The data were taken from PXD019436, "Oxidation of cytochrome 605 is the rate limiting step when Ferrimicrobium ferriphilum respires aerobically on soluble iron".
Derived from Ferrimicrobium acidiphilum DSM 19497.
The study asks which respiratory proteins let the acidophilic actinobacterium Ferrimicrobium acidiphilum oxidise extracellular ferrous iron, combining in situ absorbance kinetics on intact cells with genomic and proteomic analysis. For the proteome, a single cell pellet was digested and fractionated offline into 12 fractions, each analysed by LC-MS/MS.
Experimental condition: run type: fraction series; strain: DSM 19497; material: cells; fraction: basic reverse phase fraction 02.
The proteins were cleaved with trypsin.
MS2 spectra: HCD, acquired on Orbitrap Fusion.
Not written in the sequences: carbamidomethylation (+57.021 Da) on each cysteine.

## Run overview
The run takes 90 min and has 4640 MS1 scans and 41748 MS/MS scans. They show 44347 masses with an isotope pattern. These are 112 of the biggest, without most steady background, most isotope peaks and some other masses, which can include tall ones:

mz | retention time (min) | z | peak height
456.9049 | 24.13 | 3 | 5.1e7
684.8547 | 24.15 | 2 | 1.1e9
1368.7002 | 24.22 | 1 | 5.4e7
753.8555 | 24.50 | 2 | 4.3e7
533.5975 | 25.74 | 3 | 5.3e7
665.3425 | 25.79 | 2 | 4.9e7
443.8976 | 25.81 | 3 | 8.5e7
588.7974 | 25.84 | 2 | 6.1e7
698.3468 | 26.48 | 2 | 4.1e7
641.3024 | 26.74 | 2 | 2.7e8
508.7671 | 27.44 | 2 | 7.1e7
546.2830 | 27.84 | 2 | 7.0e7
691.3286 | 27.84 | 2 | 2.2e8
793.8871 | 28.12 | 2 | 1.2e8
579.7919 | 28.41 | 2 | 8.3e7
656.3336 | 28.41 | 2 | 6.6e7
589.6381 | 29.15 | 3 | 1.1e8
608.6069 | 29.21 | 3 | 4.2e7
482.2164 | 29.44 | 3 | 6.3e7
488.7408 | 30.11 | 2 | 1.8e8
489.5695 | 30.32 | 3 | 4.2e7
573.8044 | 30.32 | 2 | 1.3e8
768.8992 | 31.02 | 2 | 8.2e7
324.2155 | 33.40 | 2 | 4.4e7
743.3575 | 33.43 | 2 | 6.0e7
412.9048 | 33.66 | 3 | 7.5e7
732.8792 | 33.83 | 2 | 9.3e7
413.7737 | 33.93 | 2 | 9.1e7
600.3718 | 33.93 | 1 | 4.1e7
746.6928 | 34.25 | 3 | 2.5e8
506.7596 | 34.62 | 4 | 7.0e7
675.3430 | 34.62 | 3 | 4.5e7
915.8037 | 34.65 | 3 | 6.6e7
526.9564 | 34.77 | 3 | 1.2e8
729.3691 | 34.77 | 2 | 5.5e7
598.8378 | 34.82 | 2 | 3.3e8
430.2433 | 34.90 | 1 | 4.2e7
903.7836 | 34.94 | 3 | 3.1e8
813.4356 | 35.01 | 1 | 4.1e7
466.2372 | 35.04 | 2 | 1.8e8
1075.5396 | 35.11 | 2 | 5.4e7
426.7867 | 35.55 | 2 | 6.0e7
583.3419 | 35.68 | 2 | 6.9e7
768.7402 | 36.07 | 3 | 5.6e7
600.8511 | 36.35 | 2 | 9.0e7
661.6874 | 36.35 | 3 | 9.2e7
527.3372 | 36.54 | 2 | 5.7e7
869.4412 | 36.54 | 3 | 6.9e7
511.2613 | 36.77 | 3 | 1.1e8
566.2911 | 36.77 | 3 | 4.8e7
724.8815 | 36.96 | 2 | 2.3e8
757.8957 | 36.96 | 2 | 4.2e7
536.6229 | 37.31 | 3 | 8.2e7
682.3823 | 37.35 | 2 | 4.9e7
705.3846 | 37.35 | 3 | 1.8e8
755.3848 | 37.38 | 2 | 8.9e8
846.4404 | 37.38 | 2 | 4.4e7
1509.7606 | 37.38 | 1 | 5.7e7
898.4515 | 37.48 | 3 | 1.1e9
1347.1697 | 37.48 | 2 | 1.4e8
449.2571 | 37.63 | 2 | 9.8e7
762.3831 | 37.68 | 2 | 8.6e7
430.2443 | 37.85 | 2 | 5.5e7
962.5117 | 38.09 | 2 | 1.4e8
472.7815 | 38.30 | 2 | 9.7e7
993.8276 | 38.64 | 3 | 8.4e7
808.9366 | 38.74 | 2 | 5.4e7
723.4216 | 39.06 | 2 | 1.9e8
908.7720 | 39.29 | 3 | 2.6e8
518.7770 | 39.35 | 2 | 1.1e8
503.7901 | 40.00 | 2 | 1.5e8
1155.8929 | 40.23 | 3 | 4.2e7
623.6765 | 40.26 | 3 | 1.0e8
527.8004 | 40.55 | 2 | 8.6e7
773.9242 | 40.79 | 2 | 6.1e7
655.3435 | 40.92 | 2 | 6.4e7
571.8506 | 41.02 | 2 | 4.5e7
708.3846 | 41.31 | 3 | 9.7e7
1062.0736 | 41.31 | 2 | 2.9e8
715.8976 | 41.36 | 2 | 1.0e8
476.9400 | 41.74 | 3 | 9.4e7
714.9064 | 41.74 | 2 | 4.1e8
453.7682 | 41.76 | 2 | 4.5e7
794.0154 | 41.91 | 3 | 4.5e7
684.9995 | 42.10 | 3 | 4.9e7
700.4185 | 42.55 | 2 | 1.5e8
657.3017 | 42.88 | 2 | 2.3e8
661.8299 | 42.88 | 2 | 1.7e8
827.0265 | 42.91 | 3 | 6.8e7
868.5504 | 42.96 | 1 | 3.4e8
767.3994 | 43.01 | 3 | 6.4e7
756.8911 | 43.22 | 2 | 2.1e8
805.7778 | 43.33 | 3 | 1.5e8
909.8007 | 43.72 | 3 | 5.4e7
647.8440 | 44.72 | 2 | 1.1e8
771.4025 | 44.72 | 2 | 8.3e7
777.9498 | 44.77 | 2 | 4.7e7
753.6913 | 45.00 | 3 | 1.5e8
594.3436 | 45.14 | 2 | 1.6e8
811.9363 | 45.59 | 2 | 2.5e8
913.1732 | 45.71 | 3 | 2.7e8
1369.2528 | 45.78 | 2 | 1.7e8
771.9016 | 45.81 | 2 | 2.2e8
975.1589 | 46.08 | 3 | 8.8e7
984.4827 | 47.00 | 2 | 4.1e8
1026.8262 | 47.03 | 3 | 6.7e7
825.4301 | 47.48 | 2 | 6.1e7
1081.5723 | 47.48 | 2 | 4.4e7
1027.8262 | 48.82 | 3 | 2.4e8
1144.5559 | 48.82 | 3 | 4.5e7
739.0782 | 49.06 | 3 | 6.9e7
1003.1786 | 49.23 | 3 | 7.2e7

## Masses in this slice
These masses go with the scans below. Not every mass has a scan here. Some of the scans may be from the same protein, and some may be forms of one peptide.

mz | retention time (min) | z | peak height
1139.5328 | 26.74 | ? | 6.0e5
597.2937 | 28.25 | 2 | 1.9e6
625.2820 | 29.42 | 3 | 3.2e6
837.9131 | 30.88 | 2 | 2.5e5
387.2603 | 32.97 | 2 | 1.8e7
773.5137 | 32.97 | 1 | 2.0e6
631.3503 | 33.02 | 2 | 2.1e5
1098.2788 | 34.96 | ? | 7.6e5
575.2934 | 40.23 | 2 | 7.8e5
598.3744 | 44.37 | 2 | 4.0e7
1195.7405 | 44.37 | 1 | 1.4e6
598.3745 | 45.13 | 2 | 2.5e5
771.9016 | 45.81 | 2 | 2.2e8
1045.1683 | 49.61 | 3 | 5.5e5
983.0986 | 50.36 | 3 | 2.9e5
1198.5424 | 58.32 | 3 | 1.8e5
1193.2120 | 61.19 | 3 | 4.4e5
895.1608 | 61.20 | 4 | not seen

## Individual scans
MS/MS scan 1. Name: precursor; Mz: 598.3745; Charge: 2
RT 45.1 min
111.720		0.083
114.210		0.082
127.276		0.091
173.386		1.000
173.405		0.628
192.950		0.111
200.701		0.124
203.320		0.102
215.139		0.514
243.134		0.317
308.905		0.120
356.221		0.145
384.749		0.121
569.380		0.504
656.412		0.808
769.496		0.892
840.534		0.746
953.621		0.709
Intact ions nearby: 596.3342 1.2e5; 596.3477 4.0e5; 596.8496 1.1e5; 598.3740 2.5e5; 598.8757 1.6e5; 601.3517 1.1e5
Marked peaks: 569.38 is y5; 656.41 is y6 +S; 769.50 is y7 +L; 840.53 is y8 +A; 953.62 is y9 +L; 243.13 is b2 +EI; 356.22 is b3 +L; 215.14 is a2
Best hit: EILALSPLALR (0.99)
From: 1,4-dihydroxy-2-naphthoyl-CoA synthase (menB1, A0A0D8FU93)

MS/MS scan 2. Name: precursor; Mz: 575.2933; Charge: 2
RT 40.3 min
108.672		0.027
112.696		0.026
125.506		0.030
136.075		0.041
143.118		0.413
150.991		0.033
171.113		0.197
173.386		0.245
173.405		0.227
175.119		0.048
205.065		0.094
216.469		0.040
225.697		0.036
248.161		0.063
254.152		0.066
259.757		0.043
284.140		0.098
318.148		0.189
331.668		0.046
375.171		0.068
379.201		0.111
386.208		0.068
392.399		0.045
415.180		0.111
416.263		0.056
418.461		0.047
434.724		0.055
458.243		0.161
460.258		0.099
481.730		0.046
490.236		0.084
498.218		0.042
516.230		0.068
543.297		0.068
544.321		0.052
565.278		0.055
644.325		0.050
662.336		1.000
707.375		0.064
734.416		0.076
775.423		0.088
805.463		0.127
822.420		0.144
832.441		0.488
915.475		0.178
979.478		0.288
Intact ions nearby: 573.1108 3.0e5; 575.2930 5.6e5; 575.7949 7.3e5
Marked peaks: 248.16 is y2 +TK; 379.20 is y3 +M; 565.28 is y4 +W; 662.34 is y5 +P; 331.67 is y5^2; 775.42 is y6 +L; 832.44 is y7 +G; 979.48 is y8 +M(ox); 490.24 is y8^2; 171.11 is b2 +GI; 318.15 is b3 +M(ox); 375.17 is b4 +G; 644.33 is y5-H2O; 915.48 is y8-CH4SO; 458.24 is y8-CH4SO^2; 481.73 is y8-NH3^2; 254.15 is b3-CH4SO; 143.12 is a2; 543.30 is prec-CH4SO^2; 205.07 is internal M(ox)G; 284.14 is internal PW; 415.18 is internal PWM; 516.23 is internal PWMT
Best hit: GIM(ox)GLPWMTK (0.99)
From: Acetoin:2,6-dichlorophenolindophenol oxidoreductase subunit beta (acoB, A0A0D8FYN8)
Another precursor seems to contribute: ALDHLLAAVDYQQLR, charge 3, m/z 575.98; its peaks: 175.12 is y1; 416.26 is y3; 544.32 is y4; 734.42 is b7; 805.46 is b8

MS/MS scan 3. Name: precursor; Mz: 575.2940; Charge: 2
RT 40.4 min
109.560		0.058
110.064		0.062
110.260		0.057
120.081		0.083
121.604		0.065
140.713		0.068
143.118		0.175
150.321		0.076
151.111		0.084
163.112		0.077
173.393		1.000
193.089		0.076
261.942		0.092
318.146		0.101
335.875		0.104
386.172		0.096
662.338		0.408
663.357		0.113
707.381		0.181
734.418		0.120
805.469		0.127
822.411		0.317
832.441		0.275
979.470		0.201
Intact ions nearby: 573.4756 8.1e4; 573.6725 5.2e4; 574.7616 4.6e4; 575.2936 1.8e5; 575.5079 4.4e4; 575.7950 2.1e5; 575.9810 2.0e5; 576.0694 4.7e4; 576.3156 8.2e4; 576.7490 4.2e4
The same precursor as scan 2 and at about the same time. Recurring here: scan 2's b3, y5, y7 and y8.
Marked peaks: 662.34 is y5; 832.44 is y7 +GL; 979.47 is y8 +M(ox); 318.15 is b3 +GIM(ox); 143.12 is a2
Best hit: GIM(ox)GLPWMTK (0.90)
From: Acetoin:2,6-dichlorophenolindophenol oxidoreductase subunit beta (acoB, A0A0D8FYN8)

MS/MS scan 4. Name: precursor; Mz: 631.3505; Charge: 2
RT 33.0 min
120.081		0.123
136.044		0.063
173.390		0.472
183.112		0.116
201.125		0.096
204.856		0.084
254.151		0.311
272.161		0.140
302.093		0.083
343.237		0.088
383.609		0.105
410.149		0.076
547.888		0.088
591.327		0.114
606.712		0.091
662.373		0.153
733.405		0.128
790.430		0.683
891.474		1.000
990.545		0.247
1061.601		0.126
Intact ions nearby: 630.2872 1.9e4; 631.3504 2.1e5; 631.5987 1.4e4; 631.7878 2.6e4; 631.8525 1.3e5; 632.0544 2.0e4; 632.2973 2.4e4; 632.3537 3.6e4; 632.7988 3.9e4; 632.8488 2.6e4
Marked peaks: 591.33 is y5; 662.37 is y6 +A; 733.41 is y7 +A; 790.43 is y8 +G; 891.47 is y9 +T; 990.55 is y10 +V; 201.13 is b2 +LS; 272.16 is b3 +A; 183.11 is b2-H2O; 254.15 is b3-H2O
Best hit: LSAVTGAAMVVSR (0.99)
From: Hyaluronan synthase (hyaD2, A0A0D8FWF3)

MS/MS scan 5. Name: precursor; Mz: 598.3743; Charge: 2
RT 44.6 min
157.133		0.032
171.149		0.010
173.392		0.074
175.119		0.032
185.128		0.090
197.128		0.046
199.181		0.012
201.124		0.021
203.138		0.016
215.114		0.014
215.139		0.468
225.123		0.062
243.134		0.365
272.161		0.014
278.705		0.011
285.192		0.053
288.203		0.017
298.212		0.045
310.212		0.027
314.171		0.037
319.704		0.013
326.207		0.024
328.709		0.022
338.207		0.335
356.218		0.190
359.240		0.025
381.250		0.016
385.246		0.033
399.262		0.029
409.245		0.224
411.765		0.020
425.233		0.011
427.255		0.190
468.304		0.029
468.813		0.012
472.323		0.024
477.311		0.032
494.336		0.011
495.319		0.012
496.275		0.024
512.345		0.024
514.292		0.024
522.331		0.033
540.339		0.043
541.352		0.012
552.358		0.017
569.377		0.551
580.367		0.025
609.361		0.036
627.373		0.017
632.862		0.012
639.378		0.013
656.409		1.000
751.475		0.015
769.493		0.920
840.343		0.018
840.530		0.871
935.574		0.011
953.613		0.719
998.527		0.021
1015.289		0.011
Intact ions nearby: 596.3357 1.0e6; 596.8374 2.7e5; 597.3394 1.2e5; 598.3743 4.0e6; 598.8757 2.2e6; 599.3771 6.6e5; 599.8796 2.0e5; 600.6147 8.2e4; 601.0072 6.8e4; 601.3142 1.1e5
The same precursor as scan 1 and at about the same time. Recurring here: scan 1's b2, b3, y5, y6, y7, y8 and y9.
Marked peaks: 175.12 is y1 +R; 288.20 is y2 +L; 359.24 is y3 +A; 472.32 is y4 +L; 569.38 is y5 +P; 285.19 is y5^2; 656.41 is y6 +S; 328.71 is y6^2; 769.49 is y7 +L; 385.25 is y7^2; 840.53 is y8 +A; 953.61 is y9 +L; 477.31 is y9^2; 243.13 is b2 +EI; 356.22 is b3 +L; 427.26 is b4 +A; 540.34 is b5 +L; 627.37 is b6 +S; 639.38 is y6-NH3; 319.70 is y6-H2O^2; 751.48 is y7-H2O; 411.77 is y8-H2O^2; 468.30 is y9-H2O^2; 225.12 is b2-H2O; 338.21 is b3-H2O; 409.25 is b4-H2O; 522.33 is b5-H2O; 609.36 is b6-H2O; 215.14 is a2; 399.26 is a4; 512.35 is a5; 157.13 is internal LA-CO; 185.13 is internal LA; 201.12 is internal LS; 272.16 is internal ALS; 298.21 is internal ILA
Best hit: EILALSPLALR (0.99)
From: 1,4-dihydroxy-2-naphthoyl-CoA synthase (menB1, A0A0D8FU93)

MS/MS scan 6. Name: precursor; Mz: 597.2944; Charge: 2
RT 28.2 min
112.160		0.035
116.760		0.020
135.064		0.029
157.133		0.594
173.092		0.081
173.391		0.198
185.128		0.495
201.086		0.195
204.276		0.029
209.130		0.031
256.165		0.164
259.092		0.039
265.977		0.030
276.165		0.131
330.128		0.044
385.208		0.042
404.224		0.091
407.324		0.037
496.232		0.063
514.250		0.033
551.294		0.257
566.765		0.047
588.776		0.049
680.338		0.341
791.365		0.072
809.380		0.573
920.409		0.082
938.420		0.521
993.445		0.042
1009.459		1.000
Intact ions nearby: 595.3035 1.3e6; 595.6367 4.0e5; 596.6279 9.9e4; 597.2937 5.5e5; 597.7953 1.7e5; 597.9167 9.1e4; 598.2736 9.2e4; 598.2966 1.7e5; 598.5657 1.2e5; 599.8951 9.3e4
Marked peaks: 276.17 is y2 +TR; 404.22 is y3 +Q; 551.29 is y4 +F; 680.34 is y5 +E; 809.38 is y6 +E; 938.42 is y7 +E; 1009.46 is y8 +A; 185.13 is b2 +AL; 256.17 is b3 +A; 385.21 is b4 +E; 514.25 is b5 +E; 791.37 is y6-H2O; 920.41 is y7-H2O; 157.13 is a2; 588.78 is prec-NH3^2; 173.09 is internal AE-CO; 201.09 is internal AE; 259.09 is internal EE; 330.13 is internal AEE
Best hit: ALAEEEFQTR (0.99)
From: 6-aminohexanoate-cyclic-dimer hydrolase (nylA1, A0A0D8FVF4)

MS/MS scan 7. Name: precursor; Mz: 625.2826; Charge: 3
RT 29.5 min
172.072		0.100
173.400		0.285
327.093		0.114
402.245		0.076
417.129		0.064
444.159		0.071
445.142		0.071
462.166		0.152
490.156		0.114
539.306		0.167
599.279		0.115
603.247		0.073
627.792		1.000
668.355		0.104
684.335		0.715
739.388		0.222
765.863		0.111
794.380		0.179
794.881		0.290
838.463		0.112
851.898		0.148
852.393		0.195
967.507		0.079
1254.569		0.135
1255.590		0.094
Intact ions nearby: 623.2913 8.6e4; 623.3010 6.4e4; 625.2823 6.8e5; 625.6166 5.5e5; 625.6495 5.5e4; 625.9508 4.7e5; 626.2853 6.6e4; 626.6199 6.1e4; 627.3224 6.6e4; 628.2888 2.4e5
Marked peaks: 402.25 is y4; 539.31 is y5 +H; 668.36 is y6 +Q(deam); 739.39 is y7 +A; 838.46 is y8 +V; 967.51 is y9 +E; 599.28 is y11^2 +DD; 1254.57 is y12 +G; 627.79 is y12^2; 684.34 is y13^2 +I; 765.86 is y14^2 +Y; 794.38 is y15^2 +G; 851.90 is y16^2 +D; 172.07 is b2 +GN; 327.09 is b4-NH3; 490.16 is b5-NH3; 603.25 is b6-NH3; 417.13 is internal GDDE; 794.88 is y15^2 M+1; 852.39 is y16^2 M+1
Best hit: GNDGYIGDDEVAQ(deam)HGIGR (0.99)
From: 1,4-dihydroxy-2-naphthoyl-CoA synthase (menB1, A0A0D8FU93)

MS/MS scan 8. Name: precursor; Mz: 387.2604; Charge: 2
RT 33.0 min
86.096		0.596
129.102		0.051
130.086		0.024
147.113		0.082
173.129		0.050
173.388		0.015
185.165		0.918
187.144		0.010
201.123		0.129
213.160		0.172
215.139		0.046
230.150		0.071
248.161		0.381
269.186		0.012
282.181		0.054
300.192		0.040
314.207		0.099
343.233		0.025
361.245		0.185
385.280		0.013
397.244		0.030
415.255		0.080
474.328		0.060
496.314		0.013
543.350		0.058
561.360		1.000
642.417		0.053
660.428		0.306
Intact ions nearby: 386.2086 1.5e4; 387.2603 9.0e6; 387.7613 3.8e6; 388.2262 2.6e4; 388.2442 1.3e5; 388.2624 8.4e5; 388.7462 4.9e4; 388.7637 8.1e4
Marked peaks: 147.11 is y1 +K; 248.16 is y2 +T; 361.25 is y3 +L; 474.33 is y4 +L; 561.36 is y5 +S; 660.43 is y6 +V; 213.16 is b2 +LV; 300.19 is b3 +S; 129.10 is y1-H2O; 130.09 is y1-NH3; 230.15 is y2-H2O; 343.23 is y3-H2O; 543.35 is y5-H2O; 642.42 is y6-H2O; 282.18 is b3-H2O; 185.17 is a2; 173.13 is internal SL-CO; 187.14 is internal LT-CO; 201.12 is internal SL; 215.14 is internal LT; 314.21 is internal SLL; 415.26 is internal SLLT; 86.10 is L/I immonium
Best hit: LVSLLTK (0.99)
From: AI-2 transport protein TqsA (tqsA, A0A0D8FUB6)

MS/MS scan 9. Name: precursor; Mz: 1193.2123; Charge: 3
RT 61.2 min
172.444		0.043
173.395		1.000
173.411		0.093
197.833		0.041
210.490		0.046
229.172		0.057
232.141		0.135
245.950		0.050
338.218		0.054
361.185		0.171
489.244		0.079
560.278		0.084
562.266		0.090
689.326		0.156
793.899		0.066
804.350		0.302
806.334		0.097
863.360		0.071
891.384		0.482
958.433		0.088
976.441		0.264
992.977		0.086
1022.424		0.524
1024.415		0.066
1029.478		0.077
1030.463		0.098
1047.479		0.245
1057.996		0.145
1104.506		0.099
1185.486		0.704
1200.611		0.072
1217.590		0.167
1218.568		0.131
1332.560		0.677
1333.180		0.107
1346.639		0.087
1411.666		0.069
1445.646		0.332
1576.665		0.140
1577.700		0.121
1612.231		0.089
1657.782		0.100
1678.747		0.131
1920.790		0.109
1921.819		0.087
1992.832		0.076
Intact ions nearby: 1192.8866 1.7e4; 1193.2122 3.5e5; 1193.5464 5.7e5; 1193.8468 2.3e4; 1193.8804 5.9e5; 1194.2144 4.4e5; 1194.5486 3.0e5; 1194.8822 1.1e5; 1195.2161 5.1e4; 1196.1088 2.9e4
Marked peaks: 232.14 is y2 +GR; 361.19 is y3 +E; 489.24 is y4 +Q; 560.28 is y5 +A; 689.33 is y6 +E; 804.35 is y7 +D; 891.38 is y8 +S; 1022.42 is y9 +M; 1185.49 is y10 +Y; 1332.56 is y11 +F; 1445.65 is y12 +L; 1576.67 is y13 +M; 562.27 is b6; 806.33 is b8 +DE; 863.36 is b9 +G; 976.44 is b10 +L; 1047.48 is b11 +A; 1104.51 is b12 +G; 1217.59 is b13 +I; 958.43 is b10-H2O; 1029.48 is b11-H2O; 1030.46 is b11-NH3
Best hit: ASFNAADEGLAGIQQLAGDATMLFYMSDEAQEGR (0.99)
From: 1,4-dihydroxy-2-naphthoyl-CoA synthase (menB1, A0A0D8FU93)

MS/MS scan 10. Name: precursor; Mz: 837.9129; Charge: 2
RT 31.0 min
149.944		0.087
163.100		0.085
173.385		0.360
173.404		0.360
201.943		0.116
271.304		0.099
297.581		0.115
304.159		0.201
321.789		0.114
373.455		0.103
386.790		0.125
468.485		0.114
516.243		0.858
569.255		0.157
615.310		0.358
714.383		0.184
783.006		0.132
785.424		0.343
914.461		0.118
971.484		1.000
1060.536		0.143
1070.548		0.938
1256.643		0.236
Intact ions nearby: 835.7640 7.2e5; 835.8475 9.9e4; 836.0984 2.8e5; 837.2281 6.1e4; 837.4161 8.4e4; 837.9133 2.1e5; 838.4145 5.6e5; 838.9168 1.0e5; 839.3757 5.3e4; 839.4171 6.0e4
Marked peaks: 304.16 is y2 +ER; 516.24 is y4 +PD; 615.31 is y5 +V; 714.38 is y6 +V; 785.42 is y7 +A; 914.46 is y8 +E; 971.48 is y9 +G; 1070.55 is y10 +V; 1060.54 is b11; 1256.64 is b13 +VP
Best hit: STTESVVGEAVVPDER (0.99)
From: Ribosome-binding ATPase YchF (ychF, A0A0D8FXZ4)

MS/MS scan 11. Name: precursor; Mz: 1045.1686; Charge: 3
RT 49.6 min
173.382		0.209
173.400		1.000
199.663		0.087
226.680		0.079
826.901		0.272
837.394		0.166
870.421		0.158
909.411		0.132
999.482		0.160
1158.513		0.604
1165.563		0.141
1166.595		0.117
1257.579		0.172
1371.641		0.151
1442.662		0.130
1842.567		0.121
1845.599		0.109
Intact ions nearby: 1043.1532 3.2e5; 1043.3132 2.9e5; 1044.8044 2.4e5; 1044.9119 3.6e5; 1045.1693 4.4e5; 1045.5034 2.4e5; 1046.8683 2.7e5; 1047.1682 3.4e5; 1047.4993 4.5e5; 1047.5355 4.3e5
Marked peaks: 1158.51 is y10; 1257.58 is y11 +V; 1371.64 is y12 +N; 1442.66 is y13 +A; 826.90 is y15^2 +PL; 870.42 is y16^2 +S; 837.39 is b7; 1165.56 is b10 +SQL
Best hit: MDSYQLVSQLVESPLANVCDTNYTSVAK isolated at M+1 (0.90)
From: Acetamidase/formamidase family protein (FEAC_17800, A0A0D8FTY4)

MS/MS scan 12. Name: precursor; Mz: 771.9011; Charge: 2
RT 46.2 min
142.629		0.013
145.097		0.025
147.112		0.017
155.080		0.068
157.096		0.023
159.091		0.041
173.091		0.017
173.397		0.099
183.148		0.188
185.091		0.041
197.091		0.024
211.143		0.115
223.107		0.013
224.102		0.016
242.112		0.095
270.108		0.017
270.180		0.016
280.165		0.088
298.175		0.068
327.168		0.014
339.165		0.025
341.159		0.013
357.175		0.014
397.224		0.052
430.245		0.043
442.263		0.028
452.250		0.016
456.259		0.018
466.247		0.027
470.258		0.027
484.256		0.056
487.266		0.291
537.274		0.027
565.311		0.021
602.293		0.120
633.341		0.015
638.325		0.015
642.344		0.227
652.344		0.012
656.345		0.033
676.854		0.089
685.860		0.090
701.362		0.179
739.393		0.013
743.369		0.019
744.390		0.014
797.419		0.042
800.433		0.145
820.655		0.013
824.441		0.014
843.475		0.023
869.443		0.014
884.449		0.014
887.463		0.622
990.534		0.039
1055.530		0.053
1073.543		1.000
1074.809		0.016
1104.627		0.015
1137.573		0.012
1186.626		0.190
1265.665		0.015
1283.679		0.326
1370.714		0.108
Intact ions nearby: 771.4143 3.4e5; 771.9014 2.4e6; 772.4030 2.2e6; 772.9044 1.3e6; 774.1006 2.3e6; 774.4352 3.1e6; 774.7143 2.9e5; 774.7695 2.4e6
Marked peaks: no assignments
Best hit: not identified

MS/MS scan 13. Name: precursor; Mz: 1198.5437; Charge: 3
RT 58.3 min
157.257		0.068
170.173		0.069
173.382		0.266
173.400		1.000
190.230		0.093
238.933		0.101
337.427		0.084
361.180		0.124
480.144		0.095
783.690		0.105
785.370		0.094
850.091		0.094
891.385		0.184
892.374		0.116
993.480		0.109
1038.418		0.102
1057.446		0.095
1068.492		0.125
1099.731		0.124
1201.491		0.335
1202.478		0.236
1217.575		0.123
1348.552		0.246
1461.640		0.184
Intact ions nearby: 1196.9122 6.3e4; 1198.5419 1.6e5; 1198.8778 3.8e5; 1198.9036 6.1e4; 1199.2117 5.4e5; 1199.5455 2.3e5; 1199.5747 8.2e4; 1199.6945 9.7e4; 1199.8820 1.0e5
Relative to scan 9, the neutral mass is about 15.99 Da heavier. The peaks in common include scan 9's b13, y3 and y8. Moved by the same mass: that scan's y9 to 1038.42, y10 to 1201.49, y11 to 1348.55, y12 to 1461.64.
Marked peaks: 361.18 is y3 +EGR; 891.39 is y8; 1038.42 is y9 +M(ox); 1201.49 is y10 +Y; 1348.55 is y11 +F; 1461.64 is y12 +L; 1217.58 is b13
Best hit: ASFNAADEGLAGIQQLAGDATMLFYM(ox)SDEAQEGR (0.60); else none of these (0.40)
From: 1,4-dihydroxy-2-naphthoyl-CoA synthase (menB1, A0A0D8FU93), if the peptide is right

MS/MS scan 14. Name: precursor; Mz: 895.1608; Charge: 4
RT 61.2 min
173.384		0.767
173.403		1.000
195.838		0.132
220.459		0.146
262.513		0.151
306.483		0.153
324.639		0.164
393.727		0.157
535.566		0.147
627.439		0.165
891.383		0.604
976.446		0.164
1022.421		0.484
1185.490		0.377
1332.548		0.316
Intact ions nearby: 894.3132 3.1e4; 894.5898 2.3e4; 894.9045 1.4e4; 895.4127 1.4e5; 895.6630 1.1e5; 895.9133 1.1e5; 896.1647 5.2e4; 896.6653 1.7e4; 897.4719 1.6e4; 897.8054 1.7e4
The same neutral mass as scan 9, at another charge and at about the same time. The peaks in common include that scan's b10, y8, y9, y10 and y11.
Marked peaks: 891.38 is y8; 1022.42 is y9 +M; 1185.49 is y10 +Y; 1332.55 is y11 +F; 976.45 is b10
Best hit: ASFNAADEGLAGIQQLAGDATMLFYMSDEAQEGR (0.60); else none of these (0.40)
From: 1,4-dihydroxy-2-naphthoyl-CoA synthase (menB1, A0A0D8FU93), if the peptide is right

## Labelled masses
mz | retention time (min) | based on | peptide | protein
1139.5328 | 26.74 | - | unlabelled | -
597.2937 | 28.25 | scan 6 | ALAEEEFQTR | nylA1
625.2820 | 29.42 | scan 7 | GNDGYIGDDEVAQ(deam)HGIGR | menB1
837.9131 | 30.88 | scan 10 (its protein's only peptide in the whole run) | STTESVVGEAVVPDER | ychF (rests on one peptide)
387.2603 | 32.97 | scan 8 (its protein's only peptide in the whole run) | LVSLLTK | tqsA (rests on one peptide)
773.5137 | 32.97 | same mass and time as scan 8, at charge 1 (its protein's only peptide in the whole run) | LVSLLTK | tqsA (rests on one peptide)
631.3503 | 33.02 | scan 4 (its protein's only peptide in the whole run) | LSAVTGAAMVVSR | hyaD2 (rests on one peptide)
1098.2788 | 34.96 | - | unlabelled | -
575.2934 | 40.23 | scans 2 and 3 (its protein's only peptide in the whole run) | GIM(ox)GLPWMTK | acoB (rests on one peptide)
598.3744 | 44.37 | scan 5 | EILALSPLALR | menB1
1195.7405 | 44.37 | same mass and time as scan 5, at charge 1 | EILALSPLALR | menB1
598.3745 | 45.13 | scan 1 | EILALSPLALR | menB1
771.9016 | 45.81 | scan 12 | unlabelled | -
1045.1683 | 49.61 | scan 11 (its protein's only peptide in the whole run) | MDSYQLVSQLVESPLANVCDTNYTSVAK isolated at M+1 | Acetamidase/formamidase family protein (A0A0D8FTY4) (rests on one peptide)
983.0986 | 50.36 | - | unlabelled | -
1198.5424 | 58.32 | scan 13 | ASFNAADEGLAGIQQLAGDATMLFYM(ox)SDEAQEGR (uncertain) | menB1, if the peptide is right
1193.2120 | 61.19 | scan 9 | ASFNAADEGLAGIQQLAGDATMLFYMSDEAQEGR | menB1
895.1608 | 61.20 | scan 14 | ASFNAADEGLAGIQQLAGDATMLFYMSDEAQEGR (uncertain) | menB1, if the peptide is right

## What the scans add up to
- Scans 1, 5, 7 and 9: 3 peptides of 1,4-dihydroxy-2-naphthoyl-CoA synthase (menB1, A0A0D8FU93). These scans cover residues 81-98, 213-223 and 227-260 of its 278 residues. Scans 13 and 14 may belong here too.